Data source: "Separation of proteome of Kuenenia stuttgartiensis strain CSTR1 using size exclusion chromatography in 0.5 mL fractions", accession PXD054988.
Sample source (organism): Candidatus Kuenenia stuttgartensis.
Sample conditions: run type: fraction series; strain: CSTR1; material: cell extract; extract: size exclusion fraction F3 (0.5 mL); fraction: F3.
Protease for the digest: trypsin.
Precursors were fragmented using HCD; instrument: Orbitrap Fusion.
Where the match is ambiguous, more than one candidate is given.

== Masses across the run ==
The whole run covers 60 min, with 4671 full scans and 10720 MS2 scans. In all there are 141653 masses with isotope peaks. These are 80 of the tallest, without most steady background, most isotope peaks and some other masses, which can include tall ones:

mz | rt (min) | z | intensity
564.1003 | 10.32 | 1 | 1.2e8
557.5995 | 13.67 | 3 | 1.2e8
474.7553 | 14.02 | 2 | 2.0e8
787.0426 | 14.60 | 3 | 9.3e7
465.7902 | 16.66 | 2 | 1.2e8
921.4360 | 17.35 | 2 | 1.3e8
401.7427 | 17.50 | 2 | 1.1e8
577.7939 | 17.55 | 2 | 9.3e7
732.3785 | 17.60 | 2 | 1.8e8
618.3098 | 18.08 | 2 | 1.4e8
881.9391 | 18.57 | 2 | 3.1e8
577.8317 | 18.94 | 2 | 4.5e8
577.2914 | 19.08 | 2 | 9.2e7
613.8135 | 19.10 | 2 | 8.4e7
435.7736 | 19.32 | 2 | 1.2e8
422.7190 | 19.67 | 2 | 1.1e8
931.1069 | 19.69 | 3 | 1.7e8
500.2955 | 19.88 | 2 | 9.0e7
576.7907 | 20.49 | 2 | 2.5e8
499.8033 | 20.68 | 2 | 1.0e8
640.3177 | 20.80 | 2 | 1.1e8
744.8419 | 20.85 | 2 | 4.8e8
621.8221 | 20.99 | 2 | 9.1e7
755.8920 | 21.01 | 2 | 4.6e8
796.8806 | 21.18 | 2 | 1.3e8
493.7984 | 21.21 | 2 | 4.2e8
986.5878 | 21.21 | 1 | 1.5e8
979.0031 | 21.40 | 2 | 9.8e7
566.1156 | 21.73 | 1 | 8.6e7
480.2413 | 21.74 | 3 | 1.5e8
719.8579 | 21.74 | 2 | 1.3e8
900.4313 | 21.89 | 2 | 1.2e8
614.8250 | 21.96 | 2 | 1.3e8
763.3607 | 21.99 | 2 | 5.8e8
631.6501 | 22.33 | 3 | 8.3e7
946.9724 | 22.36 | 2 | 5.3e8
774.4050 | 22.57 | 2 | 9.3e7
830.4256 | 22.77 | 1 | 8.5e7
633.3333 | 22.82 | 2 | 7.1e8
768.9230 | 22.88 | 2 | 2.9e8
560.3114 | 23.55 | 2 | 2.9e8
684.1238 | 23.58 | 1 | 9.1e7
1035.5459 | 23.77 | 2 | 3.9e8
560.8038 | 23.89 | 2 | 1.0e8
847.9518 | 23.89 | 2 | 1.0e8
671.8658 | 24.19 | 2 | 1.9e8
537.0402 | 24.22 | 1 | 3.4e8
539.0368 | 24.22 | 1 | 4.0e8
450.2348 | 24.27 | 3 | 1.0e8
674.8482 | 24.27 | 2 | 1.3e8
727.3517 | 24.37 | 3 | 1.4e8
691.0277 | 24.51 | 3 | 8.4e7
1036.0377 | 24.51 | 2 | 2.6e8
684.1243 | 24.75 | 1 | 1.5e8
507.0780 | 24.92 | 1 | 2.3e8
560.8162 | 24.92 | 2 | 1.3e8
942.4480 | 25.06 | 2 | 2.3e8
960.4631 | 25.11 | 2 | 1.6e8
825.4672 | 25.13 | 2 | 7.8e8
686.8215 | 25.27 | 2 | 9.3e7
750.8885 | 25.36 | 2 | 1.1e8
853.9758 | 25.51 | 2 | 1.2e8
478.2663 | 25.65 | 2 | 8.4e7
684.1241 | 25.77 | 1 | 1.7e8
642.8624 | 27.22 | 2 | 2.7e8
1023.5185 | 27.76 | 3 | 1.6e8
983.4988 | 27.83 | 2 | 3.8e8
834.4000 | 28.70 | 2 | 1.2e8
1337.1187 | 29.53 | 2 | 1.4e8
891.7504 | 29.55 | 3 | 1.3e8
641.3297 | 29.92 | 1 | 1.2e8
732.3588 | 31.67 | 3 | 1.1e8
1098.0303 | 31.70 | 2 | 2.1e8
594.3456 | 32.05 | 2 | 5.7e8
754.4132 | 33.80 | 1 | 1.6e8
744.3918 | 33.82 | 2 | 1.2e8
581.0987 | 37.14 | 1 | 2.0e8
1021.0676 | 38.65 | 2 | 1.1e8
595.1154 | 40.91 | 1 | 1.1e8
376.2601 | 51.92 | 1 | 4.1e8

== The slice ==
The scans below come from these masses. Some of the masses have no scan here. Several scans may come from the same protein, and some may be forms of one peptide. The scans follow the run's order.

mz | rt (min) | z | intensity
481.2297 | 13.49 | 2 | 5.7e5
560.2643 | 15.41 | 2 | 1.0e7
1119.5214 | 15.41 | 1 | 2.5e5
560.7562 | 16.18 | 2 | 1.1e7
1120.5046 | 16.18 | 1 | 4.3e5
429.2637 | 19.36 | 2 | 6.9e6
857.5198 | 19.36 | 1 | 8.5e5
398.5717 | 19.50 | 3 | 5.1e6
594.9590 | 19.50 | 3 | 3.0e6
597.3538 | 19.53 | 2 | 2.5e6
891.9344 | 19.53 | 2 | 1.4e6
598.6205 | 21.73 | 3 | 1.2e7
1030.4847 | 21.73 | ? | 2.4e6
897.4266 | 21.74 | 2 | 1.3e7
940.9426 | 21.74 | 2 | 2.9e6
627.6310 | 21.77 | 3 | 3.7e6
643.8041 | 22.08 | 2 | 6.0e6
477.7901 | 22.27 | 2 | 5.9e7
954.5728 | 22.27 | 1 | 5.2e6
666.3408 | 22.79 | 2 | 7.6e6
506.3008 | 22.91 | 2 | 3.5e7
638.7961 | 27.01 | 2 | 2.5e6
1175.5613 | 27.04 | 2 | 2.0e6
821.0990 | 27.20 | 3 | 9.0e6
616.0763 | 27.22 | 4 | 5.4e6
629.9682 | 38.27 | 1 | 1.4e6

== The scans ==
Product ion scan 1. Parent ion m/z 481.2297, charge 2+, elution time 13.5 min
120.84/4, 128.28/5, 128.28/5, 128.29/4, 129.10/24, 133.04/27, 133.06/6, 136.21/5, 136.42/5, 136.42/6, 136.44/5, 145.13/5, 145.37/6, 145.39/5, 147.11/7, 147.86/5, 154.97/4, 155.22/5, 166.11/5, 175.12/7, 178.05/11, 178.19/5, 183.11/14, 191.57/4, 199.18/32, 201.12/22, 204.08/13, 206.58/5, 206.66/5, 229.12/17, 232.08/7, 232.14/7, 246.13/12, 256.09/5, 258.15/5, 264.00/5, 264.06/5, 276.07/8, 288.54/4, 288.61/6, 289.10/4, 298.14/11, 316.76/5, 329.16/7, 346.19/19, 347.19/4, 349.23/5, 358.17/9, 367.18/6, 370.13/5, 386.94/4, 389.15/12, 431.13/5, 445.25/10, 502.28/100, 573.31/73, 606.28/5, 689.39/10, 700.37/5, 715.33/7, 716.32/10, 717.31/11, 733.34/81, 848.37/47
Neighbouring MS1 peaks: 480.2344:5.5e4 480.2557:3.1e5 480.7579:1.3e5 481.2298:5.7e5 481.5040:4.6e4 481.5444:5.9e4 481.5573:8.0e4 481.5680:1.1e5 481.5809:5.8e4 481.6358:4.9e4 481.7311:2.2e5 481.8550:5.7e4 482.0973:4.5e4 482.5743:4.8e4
Candidate: LDC(cam)AGVNGR (prob. 99%)
Assigned peaks:
133.04,immonium C(cam)
175.12,y1
201.12,a2
204.08,internal C(cam)A-28
229.12,b2
232.08,internal C(cam)A
232.14,y2
276.07,internal DC(cam)
289.10,internal C(cam)AG
329.16,y3-17
346.19,y3
367.18,y7^2+
389.15,b3
445.25,y4
502.28,y5
573.31,y6
716.32,y7-17
733.34,y7
848.37,y8

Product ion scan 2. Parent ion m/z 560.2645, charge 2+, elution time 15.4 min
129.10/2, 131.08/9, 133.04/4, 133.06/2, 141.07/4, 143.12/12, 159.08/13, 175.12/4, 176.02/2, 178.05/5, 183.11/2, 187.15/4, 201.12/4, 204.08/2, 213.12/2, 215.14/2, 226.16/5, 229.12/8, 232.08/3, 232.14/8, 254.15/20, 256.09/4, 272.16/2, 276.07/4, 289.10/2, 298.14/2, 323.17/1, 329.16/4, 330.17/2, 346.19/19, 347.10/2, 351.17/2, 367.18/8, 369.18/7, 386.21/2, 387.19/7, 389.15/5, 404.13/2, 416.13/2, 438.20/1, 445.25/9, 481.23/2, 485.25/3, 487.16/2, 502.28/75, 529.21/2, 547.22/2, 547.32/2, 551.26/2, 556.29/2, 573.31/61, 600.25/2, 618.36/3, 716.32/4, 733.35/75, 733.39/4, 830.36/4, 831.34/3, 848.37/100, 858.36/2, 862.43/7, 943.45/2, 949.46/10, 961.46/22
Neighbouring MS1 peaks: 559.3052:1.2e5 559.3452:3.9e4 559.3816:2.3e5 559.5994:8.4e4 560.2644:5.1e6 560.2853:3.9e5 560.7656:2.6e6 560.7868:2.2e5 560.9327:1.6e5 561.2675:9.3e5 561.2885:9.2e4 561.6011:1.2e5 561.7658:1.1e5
Compared with scan 1, this peptide measures about 158.07 Da heavier. The peaks in common include that scan's y2, y3, y4, y5, y6, y7, y7^2+ and y8. Shifted by that mass: that scan's b2 to 387.19 (b4 here), b3 to 547.22 (b5 here).
Candidate: GTLDC(cam)AGVNGR (prob. 99%)
Assigned peaks:
131.08,a2
133.04,immonium C(cam)
141.07,b2-18
159.08,b2
175.12,y1
187.15,internal TL-28
201.12,internal LD-28
204.08,internal C(cam)A-28
215.14,internal TL
229.12,internal LD
232.08,internal C(cam)A
232.14,y2
254.15,b3-18
272.16,b3
276.07,internal DC(cam)
289.10,internal C(cam)AG
329.16,y3-17
330.17,internal TLD
346.19,y3
347.10,internal DC(cam)A
367.18,y7^2+
369.18,b4-18
387.19,b4
389.15,internal LDC(cam)
404.13,internal DC(cam)AG
445.25,y4
481.23,y9^2+
485.25,y5-17
502.28,y5
529.21,b5-18
547.22,b5
551.26,prec-18^2+
556.29,y6-17
573.31,y6
600.25,b6-18
716.32,y7-17
733.35,y7
830.36,y8-18
831.34,y8-17
848.37,y8
943.45,y9-18
961.46,y9

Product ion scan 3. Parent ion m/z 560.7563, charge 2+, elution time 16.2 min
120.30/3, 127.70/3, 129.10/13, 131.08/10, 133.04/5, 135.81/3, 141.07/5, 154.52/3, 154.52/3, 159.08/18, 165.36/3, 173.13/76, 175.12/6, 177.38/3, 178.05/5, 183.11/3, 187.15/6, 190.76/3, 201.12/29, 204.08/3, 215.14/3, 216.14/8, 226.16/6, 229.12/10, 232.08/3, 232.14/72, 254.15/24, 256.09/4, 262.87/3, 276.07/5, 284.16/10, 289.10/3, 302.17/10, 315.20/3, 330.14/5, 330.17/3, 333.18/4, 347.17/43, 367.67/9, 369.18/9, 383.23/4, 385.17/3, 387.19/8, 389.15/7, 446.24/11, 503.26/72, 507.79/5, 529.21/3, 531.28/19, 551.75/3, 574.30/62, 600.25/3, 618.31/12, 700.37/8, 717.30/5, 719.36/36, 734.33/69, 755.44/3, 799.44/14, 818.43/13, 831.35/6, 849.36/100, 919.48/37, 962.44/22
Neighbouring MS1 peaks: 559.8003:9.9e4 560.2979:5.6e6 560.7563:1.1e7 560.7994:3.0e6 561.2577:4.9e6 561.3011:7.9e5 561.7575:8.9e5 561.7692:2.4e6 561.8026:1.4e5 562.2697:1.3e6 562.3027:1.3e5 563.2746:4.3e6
Relative to scan 2, the neutral mass is about 0.98 Da heavier. Recurring here: that scan's b2, b4, y1 and y2. Moved by the same mass: scan 2's y3 to 347.17, y4 to 446.24, y5 to 503.26, y6 to 574.30, y7 to 734.33.
Candidate: GTLDC(cam)AGVN(deam)GR (prob. 99%)
Assigned peaks:
131.08,a2
133.04,immonium C(cam)
141.07,b2-18
159.08,b2
175.12,y1
187.15,internal TL-28
201.12,internal LD-28
204.08,internal C(cam)A-28
215.14,internal TL
229.12,internal LD
232.08,internal C(cam)A
232.14,y2
254.15,b3-18
276.07,internal DC(cam)
289.10,internal C(cam)AG
330.14,y3-17
330.17,internal TLD
347.17,y3
367.67,y7^2+
369.18,b4-18
387.19,b4
389.15,internal LDC(cam)
446.24,y4
503.26,y5
529.21,b5-18
551.75,prec-18^2+
574.30,y6
600.25,b6-18
717.30,y7-17
734.33,y7
831.35,y8-18
849.36,y8
962.44,y9

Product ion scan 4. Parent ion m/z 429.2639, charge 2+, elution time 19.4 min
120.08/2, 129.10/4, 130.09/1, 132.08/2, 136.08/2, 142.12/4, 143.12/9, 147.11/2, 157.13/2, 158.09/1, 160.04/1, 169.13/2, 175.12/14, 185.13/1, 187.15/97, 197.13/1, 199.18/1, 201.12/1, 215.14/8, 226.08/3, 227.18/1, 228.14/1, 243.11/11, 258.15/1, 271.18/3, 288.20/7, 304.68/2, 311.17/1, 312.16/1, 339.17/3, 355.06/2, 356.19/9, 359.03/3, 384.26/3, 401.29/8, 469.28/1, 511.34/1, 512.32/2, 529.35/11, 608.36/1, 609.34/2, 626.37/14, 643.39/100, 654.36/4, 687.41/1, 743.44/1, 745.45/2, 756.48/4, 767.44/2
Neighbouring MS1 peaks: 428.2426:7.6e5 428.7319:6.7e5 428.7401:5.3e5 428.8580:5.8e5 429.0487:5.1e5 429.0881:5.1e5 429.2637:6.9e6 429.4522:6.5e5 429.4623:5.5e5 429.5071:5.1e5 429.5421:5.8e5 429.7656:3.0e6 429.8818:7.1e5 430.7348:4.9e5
Candidate: TINQLIR (prob. 99%)
Assigned peaks:
158.09,y1-17
175.12,y1
187.15,a2
197.13,b2-18
199.18,internal LI-28
215.14,b2
227.18,internal LI
228.14,internal IN
243.11,internal NQ
271.18,y2-17
288.20,y2
311.17,b3-18
312.16,b3-17
356.19,internal INQ
384.26,y3-17
401.29,y3
469.28,internal INQL
511.34,y4-18
512.32,y4-17
529.35,y4
626.37,y5-17
643.39,y5
756.48,y6

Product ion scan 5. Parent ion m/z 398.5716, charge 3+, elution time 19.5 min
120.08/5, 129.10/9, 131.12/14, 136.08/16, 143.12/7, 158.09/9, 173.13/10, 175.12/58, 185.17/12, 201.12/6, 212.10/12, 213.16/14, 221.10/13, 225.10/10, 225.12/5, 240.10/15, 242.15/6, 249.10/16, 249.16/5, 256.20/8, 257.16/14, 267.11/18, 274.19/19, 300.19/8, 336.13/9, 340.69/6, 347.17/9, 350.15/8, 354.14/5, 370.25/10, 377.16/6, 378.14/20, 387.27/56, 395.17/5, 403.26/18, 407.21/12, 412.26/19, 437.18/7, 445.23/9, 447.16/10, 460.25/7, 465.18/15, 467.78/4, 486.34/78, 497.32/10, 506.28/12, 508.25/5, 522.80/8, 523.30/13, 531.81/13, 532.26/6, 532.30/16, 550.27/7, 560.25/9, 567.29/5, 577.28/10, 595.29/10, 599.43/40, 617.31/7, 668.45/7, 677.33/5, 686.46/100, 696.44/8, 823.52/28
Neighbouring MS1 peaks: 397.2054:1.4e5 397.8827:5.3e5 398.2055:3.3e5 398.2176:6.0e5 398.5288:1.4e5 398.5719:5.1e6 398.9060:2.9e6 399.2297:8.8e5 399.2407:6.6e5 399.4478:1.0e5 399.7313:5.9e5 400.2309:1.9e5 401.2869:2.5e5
Candidate: LQEHSIVLVR (prob. 99%)
Assigned peaks:
158.09,y1-17
173.13,internal SI-28
175.12,y1
185.17,internal IV-28
201.12,internal SI
213.16,internal IV
225.10,internal HS
225.12,b2-17
242.15,b2
249.10,internal EH-18
257.16,y2-17
267.11,internal EH
274.19,y2
300.19,internal SIV
336.13,internal EHS-18
354.14,internal EHS
370.25,y3-17
377.16,internal QEH-18
387.27,y3
395.17,internal QEH
403.26,y7-18^2+
412.26,y7^2+
467.78,y8-18^2+
486.34,y4
508.25,b4
531.81,y9-18^2+
532.30,y9-17^2+
567.29,a5
577.28,b5-18
595.29,b5
599.43,y5
668.45,y6-18
686.46,y6
823.52,y7

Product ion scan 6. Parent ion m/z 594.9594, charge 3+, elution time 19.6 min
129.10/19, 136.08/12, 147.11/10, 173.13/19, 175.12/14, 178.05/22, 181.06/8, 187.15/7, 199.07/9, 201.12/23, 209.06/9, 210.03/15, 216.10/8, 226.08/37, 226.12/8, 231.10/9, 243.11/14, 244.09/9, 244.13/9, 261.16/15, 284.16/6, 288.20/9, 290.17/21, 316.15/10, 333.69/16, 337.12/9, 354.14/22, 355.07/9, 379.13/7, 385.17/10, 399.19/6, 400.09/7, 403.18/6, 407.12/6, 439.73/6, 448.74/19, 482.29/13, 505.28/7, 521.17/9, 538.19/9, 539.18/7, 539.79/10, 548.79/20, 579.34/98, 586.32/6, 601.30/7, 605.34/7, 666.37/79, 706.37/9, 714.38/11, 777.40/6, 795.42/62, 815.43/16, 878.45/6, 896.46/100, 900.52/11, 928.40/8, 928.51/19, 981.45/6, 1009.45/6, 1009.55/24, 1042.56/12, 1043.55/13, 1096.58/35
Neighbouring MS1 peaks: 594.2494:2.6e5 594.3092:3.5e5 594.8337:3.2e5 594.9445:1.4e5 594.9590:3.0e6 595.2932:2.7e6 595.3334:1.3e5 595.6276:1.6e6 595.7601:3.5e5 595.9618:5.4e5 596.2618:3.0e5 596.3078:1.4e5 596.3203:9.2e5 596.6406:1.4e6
Candidate: ENQSDISLTESPGHLR (prob. 99%)
Assigned peaks:
173.13,internal IS-28
175.12,y1
201.12,internal IS
216.10,a2
226.08,b2-18
231.10,internal TE
243.11,internal NQ
244.09,b2
288.20,y2
290.17,y5^2+
316.15,internal SDI
333.69,y6^2+
354.14,b3-18
403.18,internal SDIS
439.73,y8-18^2+
448.74,y8^2+
482.29,y4
505.28,y9^2+
539.79,y10-18^2+
548.79,y10^2+
579.34,y5
605.34,y11^2+
666.37,y6
706.37,y13^2+
777.40,y7-18
795.42,y7
878.45,y8-18
896.46,y8
1009.55,y9
1096.58,y10
Probable second peptide in the scan: SRLDEITLNK/2 at m/z 594.83, with y1 147.11, y2 261.16, b5 601.30, b6 714.38, b7 815.43, b8 928.51, b9 1042.56

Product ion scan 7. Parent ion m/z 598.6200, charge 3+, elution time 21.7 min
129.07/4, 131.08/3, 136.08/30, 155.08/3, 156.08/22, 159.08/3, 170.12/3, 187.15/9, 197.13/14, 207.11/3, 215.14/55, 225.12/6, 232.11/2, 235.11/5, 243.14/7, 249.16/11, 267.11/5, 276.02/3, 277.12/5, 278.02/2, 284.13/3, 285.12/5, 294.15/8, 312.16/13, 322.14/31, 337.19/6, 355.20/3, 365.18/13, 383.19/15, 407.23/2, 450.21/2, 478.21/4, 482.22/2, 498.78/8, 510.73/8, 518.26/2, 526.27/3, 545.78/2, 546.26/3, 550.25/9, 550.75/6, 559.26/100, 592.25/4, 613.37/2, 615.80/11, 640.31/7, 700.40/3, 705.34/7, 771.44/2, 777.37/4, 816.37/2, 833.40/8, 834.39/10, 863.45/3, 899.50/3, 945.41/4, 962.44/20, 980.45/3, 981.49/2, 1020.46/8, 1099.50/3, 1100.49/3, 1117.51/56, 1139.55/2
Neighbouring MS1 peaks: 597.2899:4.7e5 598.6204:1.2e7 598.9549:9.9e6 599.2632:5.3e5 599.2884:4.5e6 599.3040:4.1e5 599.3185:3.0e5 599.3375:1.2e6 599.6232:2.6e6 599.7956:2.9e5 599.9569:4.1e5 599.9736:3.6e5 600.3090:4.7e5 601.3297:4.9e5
Candidate: EISAYIPGEGHNLQEH (prob. 99%)
Assigned peaks:
131.08,internal SA-28
136.08,immonium Y
155.08,internal PG
156.08,y1
159.08,internal SA
207.11,internal AY-28
215.14,a2
225.12,b2-18
235.11,internal AY
243.14,b2
267.11,y2-18
284.13,internal PGE
285.12,y2
312.16,b3-18
322.14,internal SAY
383.19,b4-18
478.21,internal PGEGH
482.22,y8^2+
510.73,y9^2+
526.27,y4
546.26,b5-18
550.25,y10-18^2+
550.75,y10-17^2+
559.26,y10^2+
592.25,internal PGEGHN
615.80,y11^2+
640.31,y5
777.37,y6
834.39,y7
1020.46,y9
1099.50,y10-18
1100.49,y10-17
1117.51,y10

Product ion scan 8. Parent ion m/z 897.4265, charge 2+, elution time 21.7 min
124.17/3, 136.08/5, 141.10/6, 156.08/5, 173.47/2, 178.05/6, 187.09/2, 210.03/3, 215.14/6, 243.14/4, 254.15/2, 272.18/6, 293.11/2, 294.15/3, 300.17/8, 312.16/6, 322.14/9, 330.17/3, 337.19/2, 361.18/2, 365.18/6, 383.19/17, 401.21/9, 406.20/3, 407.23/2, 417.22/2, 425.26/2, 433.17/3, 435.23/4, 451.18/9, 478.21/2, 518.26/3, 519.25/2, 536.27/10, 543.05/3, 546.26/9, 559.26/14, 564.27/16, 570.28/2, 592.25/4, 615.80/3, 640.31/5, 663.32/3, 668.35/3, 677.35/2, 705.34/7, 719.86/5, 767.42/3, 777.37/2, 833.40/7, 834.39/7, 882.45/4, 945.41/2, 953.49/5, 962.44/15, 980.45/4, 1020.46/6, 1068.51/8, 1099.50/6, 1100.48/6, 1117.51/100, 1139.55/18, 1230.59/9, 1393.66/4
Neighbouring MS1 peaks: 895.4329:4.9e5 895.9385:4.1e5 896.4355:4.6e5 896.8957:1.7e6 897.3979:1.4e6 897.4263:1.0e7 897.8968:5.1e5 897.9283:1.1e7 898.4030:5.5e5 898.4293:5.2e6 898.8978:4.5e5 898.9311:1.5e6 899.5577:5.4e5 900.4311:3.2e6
The same neutral mass as scan 7, at another charge and at about the same time. The peaks in common include scan 7's y1, y5, y6, y7, y9, y10, y10^2+ and y11^2+.
Candidate: EISAYIPGEGHNLQEH (prob. 99%)
Assigned peaks:
136.08,immonium Y
156.08,y1
215.14,a2
243.14,b2
312.16,b3-18
322.14,internal SAY
330.17,b3
383.19,b4-18
401.21,b4
435.23,internal ISAY
478.21,internal PGEGH
536.27,a5
546.26,b5-18
559.26,y10^2+
564.27,b5
592.25,internal PGEGHN
615.80,y11^2+
640.31,y5
677.35,b6
777.37,y6
834.39,y7
1020.46,y9
1099.50,y10-18
1100.48,y10-17
1117.51,y10
1230.59,y11
1393.66,y12

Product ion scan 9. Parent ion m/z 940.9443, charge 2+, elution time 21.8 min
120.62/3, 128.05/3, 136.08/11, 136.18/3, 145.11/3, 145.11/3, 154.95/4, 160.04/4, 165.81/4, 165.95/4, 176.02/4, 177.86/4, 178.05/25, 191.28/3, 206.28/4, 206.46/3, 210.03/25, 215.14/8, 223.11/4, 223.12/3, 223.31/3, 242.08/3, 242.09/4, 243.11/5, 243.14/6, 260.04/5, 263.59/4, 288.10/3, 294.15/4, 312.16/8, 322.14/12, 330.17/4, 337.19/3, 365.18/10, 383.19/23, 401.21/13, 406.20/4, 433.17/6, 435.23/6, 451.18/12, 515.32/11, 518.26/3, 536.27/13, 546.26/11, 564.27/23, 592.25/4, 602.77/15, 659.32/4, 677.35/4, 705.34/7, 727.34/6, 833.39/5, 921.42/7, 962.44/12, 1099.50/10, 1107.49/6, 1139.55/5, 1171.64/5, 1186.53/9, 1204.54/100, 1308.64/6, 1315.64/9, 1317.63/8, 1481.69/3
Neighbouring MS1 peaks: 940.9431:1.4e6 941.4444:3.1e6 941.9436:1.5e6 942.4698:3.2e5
Relative to scan 8, the neutral mass is about 87.04 Da heavier. The two peak together, so the shorter may have broken off the longer in the ion source. Recurring here: that scan's b2, b3, b4, b5 and b6. Shifted by that mass: scan 8's y1 to 243.11 (y2 here), y5 to 727.34 (y6 here), y7 to 921.42 (y8 here), y9 to 1107.49 (y10 here), y10 to 1204.54 (y11 here).
Candidate: EISAYIPGEGHNLQEHS (prob. 99%)
Assigned peaks:
136.08,immonium Y
215.14,a2
243.11,y2
243.14,b2
312.16,b3-18
322.14,internal SAY
330.17,b3
383.19,b4-18
401.21,b4
435.23,internal ISAY
536.27,a5
546.26,b5-18
564.27,b5
592.25,internal PGEGHN
602.77,y11^2+
659.32,y12^2+
677.35,b6
727.34,y6
921.42,y8
1107.49,y10
1186.53,y11-18
1204.54,y11
1317.63,y12

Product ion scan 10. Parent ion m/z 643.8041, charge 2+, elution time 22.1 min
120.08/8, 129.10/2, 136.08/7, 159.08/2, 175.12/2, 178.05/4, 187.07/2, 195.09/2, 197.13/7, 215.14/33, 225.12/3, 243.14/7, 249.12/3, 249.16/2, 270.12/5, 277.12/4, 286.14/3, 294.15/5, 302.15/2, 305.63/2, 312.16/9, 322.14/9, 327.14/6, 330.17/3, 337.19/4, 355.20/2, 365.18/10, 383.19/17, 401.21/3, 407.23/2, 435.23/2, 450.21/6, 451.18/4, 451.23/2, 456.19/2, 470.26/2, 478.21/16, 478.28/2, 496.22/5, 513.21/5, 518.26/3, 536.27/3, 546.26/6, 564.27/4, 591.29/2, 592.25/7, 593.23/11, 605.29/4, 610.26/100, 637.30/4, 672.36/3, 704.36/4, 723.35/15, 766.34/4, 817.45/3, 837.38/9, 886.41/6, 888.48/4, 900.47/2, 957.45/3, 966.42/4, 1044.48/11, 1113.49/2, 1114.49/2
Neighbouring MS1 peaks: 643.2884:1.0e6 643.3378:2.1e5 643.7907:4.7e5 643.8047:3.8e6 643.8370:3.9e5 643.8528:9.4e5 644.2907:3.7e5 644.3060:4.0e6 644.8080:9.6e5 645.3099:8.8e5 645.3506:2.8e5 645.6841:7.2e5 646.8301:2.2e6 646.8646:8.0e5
Against scan 7, this peptide measures about 507.24 Da lighter. Shared peaks include that scan's b2. Moved by the same mass, divided by the ion's charge: scan 7's y6 to 270.12 (y2 here), y7 to 327.14 (y3 here), y9 to 513.21 (y5 here), y10 to 610.26 (y6 here), y10^2+ to 305.63 (y6^2+ here).
Candidate: EISAYIPGEGHN (prob. 99%)
Assigned peaks:
136.08,immonium Y
159.08,internal SA
187.07,internal GE
195.09,internal GH
215.14,a2
225.12,b2-18
243.14,b2
270.12,y2
305.63,y6^2+
312.16,b3-18
322.14,internal SAY
327.14,y3
330.17,b3
383.19,b4-18
401.21,b4
435.23,internal ISAY
456.19,y4
478.21,internal PGEGH
513.21,y5
536.27,a5
546.26,b5-18
564.27,b5
592.25,y6-18
593.23,y6-17
610.26,y6
723.35,y7
886.41,y8
957.45,y9
1044.48,y10

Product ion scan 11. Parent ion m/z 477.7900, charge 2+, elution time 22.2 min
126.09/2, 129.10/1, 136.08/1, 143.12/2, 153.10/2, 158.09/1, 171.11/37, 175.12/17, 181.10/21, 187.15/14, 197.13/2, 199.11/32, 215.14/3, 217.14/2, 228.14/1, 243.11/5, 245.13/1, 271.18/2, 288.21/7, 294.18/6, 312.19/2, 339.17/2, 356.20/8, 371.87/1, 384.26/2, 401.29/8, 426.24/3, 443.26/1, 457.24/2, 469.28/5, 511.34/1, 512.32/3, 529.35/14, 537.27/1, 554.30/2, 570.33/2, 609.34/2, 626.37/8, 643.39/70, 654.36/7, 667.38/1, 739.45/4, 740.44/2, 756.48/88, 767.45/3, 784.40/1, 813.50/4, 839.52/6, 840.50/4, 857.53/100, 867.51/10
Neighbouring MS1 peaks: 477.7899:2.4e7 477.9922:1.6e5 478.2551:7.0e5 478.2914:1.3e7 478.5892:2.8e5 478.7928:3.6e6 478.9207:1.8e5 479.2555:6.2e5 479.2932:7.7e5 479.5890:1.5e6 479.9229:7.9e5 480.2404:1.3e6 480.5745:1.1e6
Against scan 4, the neutral mass is about 97.05 Da heavier. Recurring here: scan 4's y1, y2, y3, y4, y5 and y6. Shifted by that mass: that scan's b2 to 312.19 (b3 here).
Candidate: PTINQLIR (prob. 99%)
Assigned peaks:
158.09,y1-17
171.11,a2
175.12,y1
181.10,b2-18
187.15,internal TI-28
197.13,internal TI-18
199.11,b2
215.14,internal TI
228.14,internal IN
243.11,internal NQ
271.18,y2-17
288.21,y2
294.18,b3-18
312.19,b3
356.20,internal INQ
384.26,y3-17
401.29,y3
426.24,b4
457.24,internal TINQ
469.28,prec-17^2+
511.34,y4-18
512.32,y4-17
529.35,y4
537.27,b5-17
554.30,b5
626.37,y5-17
643.39,y5
667.38,b6
739.45,y6-17
756.48,y6
839.52,y7-18
840.50,y7-17
857.53,y7

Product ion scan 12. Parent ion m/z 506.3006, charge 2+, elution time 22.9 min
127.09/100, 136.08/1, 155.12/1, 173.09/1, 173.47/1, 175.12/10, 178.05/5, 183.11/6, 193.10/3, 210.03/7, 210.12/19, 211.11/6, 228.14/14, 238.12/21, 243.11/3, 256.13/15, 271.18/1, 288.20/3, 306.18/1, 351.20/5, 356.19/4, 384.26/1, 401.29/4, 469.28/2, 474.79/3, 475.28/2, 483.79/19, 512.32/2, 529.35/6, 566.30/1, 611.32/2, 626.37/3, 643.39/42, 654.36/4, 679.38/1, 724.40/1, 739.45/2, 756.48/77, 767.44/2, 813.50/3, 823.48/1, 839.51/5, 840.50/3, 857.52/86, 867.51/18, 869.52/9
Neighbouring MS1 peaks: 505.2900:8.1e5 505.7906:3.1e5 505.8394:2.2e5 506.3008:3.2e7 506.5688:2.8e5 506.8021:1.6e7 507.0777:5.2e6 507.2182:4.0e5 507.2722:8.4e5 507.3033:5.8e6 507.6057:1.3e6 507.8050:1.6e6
Against scan 11, the neutral mass is about 57.02 Da heavier. Shared peaks include scan 11's y1, y2, y3, y4, y5, y6 and y7. Shifted by that mass: scan 11's b2 to 256.13, b5 to 611.32, b6 to 724.40.
Candidate: (cam)-PTINQLIR (prob. 75%)
Assigned peaks:
127.09,a1
175.12,y1
228.14,a2
238.12,b2-18
243.11,internal NQ
256.13,b2
271.18,y2-17
288.20,y2
351.20,b3-18
356.19,internal INQ
384.26,y3-17
401.29,y3
469.28,internal INQL
512.32,y4-17
529.35,y4
611.32,b5
626.37,y5-17
643.39,y5
724.40,b6
739.45,y6-17
756.48,y6
839.51,y7-18
840.50,y7-17
857.52,y7

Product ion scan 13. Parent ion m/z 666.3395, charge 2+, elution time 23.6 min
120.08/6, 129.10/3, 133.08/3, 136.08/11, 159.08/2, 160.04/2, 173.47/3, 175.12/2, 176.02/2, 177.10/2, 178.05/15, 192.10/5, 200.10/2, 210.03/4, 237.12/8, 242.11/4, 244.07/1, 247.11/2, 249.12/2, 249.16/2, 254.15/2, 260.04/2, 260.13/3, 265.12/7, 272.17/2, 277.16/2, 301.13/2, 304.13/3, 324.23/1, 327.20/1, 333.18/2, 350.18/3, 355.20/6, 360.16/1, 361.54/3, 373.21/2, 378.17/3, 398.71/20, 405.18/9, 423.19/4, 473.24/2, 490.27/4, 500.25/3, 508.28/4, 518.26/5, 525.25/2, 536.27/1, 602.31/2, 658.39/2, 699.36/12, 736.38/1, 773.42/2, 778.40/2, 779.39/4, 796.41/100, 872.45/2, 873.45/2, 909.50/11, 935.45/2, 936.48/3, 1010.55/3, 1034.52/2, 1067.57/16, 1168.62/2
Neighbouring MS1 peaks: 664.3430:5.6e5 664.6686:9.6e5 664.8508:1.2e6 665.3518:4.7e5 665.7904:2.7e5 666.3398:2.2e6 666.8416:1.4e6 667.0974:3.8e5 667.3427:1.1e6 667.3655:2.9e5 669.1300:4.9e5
Candidate: YTGTLPPSGWPR (prob. 99%)
Assigned peaks:
136.08,immonium Y
159.08,internal TG
175.12,y1
237.12,a2
242.11,internal PSG
247.11,b2-18
260.13,internal TGT
265.12,b2
272.17,y2
304.13,b3-18
350.18,y6^2+
373.21,internal TGTL
398.71,y7^2+
405.18,b4-18
423.19,b4
508.28,a5
518.26,b5-18
525.25,internal PPSGW
536.27,b5
602.31,y5
699.36,y6
778.40,y7-18
779.39,y7-17
796.41,y7
909.50,y8
1010.55,y9
1067.57,y10
1168.62,y11

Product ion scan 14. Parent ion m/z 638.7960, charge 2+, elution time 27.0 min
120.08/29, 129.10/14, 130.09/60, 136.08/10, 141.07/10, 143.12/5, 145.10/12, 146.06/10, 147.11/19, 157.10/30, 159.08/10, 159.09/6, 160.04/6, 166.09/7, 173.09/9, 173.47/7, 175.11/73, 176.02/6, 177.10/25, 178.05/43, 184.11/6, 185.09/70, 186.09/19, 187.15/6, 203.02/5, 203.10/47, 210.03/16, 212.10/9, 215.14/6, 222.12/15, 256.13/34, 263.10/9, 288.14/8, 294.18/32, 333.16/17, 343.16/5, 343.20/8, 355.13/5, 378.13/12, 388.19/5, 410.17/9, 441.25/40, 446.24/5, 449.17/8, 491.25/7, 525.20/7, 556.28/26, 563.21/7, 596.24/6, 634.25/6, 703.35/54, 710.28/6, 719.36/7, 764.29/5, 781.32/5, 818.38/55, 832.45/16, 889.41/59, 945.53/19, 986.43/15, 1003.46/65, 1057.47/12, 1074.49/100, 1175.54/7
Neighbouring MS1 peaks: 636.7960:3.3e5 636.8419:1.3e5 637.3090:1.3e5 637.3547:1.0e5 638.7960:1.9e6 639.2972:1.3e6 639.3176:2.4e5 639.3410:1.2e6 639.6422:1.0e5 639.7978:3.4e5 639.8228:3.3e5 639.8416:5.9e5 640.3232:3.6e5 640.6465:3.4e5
Candidate: TTANADFDFFK (prob. 99%)
Assigned peaks:
120.08,immonium F
129.10,y1-18
130.09,y1-17
145.10,internal TA-28
147.11,y1
173.09,internal TA
175.11,a2
185.09,b2-18
186.09,internal AN
203.10,b2
256.13,b3-18
263.10,internal DF
294.18,y2
378.13,internal DFD
388.19,b4
410.17,internal FDF
441.25,y3
449.17,internal ADFD
525.20,internal DFDF
556.28,y4
703.35,y5
818.38,y6
889.41,y7
986.43,y8-17
1003.46,y8
1057.47,y9-17
1074.49,y9
1175.54,y10

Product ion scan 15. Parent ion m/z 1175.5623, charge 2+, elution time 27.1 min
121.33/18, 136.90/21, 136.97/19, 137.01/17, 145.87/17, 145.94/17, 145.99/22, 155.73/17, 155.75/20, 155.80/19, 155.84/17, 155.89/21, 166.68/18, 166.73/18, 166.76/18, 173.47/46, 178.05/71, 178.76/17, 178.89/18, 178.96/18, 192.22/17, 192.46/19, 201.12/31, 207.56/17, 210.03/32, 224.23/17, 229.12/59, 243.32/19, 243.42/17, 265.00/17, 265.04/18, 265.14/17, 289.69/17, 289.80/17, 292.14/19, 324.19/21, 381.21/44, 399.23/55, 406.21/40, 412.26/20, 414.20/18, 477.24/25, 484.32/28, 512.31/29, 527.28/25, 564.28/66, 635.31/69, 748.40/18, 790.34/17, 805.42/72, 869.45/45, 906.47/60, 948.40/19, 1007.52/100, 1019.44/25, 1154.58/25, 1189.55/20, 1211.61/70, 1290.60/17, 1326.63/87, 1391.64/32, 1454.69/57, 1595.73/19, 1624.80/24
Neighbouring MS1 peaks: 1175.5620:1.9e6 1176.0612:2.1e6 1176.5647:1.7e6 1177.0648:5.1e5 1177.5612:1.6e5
Candidate: unassigned

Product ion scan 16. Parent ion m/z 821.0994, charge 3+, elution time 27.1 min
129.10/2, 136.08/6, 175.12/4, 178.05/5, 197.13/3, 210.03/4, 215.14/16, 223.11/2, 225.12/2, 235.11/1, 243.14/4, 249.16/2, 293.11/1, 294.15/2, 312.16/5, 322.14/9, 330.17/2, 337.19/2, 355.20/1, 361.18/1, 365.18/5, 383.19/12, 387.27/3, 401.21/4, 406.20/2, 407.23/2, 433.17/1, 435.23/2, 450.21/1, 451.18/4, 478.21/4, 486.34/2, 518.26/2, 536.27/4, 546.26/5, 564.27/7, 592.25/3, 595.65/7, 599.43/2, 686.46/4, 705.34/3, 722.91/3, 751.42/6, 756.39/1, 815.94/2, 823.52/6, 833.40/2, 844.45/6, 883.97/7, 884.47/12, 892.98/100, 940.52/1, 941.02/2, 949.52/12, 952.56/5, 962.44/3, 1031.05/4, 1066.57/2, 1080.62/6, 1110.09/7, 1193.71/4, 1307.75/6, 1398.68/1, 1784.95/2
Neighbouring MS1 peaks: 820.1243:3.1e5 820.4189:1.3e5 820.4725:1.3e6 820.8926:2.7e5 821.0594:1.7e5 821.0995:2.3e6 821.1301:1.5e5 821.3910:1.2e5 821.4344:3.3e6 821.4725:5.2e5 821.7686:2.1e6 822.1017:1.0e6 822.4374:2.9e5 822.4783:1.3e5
Against scan 9, the neutral mass is about 580.40 Da heavier. Recurring here: that scan's b2, b3, b4 and b5. Moved by the same mass, divided by the ion's charge: that scan's y2 to 823.52 (y7 here), y6 to 1307.75 (y11 here), y11 to 1784.95 (y16 here), y11^2+ to 892.98 (y16^2+ here), y12^2+ to 949.52 (y17^2+ here).
Candidate: EISAYIPGEGHNLQEHSIVLVR (prob. 99%)
Assigned peaks:
136.08,immonium Y
175.12,y1
215.14,a2
225.12,b2-18
235.11,internal AY
243.14,b2
312.16,b3-18
322.14,internal SAY
330.17,b3
383.19,b4-18
387.27,y3
401.21,b4
435.23,internal ISAY
478.21,internal PGEGH
486.34,y4
536.27,a5
546.26,b5-18
564.27,b5
592.25,internal PGEGHN
599.43,y5
686.46,y6
722.91,y12^2+
751.42,y13^2+
815.94,y14^2+
823.52,y7
844.45,y15^2+
883.97,y16-18^2+
884.47,y16-17^2+
892.98,y16^2+
940.52,y17-18^2+
941.02,y17-17^2+
949.52,y17^2+
952.56,y8
1031.05,y18^2+
1066.57,y19^2+
1080.62,y9
1110.09,y20^2+
1193.71,y10
1307.75,y11
1784.95,y16

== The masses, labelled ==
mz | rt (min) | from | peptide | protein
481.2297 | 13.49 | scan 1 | LDC(cam)AGVNGR | rpsL
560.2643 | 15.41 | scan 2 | GTLDC(cam)AGVNGR | rpsL
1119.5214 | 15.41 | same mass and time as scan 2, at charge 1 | GTLDC(cam)AGVNGR | rpsL
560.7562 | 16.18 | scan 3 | GTLDC(cam)AGVN(deam)GR | rpsL
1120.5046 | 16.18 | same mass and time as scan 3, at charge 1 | GTLDC(cam)AGVN(deam)GR | rpsL
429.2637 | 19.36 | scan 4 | TINQLIR | rpsL
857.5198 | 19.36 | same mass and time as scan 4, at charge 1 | TINQLIR | rpsL
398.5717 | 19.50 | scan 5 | LQEHSIVLVR | rpsL
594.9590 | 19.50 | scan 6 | ENQSDISLTESPGHLR | amtB/amt1
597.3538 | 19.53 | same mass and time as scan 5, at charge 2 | LQEHSIVLVR | rpsL
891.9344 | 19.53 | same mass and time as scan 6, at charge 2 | ENQSDISLTESPGHLR | amtB/amt1
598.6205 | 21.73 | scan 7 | EISAYIPGEGHNLQEH | rpsL
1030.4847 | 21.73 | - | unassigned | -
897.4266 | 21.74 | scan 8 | EISAYIPGEGHNLQEH | rpsL
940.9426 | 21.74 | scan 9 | EISAYIPGEGHNLQEHS | rpsL
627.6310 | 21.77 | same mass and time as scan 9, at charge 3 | EISAYIPGEGHNLQEHS | rpsL
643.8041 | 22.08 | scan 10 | EISAYIPGEGHN | rpsL
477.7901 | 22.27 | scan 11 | PTINQLIR | rpsL
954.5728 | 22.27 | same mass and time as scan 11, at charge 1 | PTINQLIR | rpsL
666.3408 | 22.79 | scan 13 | YTGTLPPSGWPR | Lipocalin-like domain-containing protein (Q1PUW4)
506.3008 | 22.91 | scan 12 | (cam)-PTINQLIR (uncertain) | rpsL, if the peptide is right
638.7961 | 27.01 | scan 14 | TTANADFDFFK | amtB/amt1
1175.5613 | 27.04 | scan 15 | unassigned | -
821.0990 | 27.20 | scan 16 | EISAYIPGEGHNLQEHSIVLVR | rpsL
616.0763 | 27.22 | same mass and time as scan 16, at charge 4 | EISAYIPGEGHNLQEHSIVLVR | rpsL
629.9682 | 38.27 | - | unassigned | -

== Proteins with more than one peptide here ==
- Scans 1, 2, 3, 4, 5, 7, 8, 9, 10, 11 and 16: 9 peptides of Small ribosomal subunit protein uS12 (rpsL, Q1Q143, Kuenenia stuttgartiensis). These scans cover residues 2-9, 62-83 and 100-110 of its 123 residues. Scan 12 may belong here too.
- Scans 6 and 14: 2 peptides of Ammonium transport protein amtB (amtB/amt1, Q1PV65, Kuenenia stuttgartiensis). These scans cover residues 50-65 and 205-215 of its 585 residues.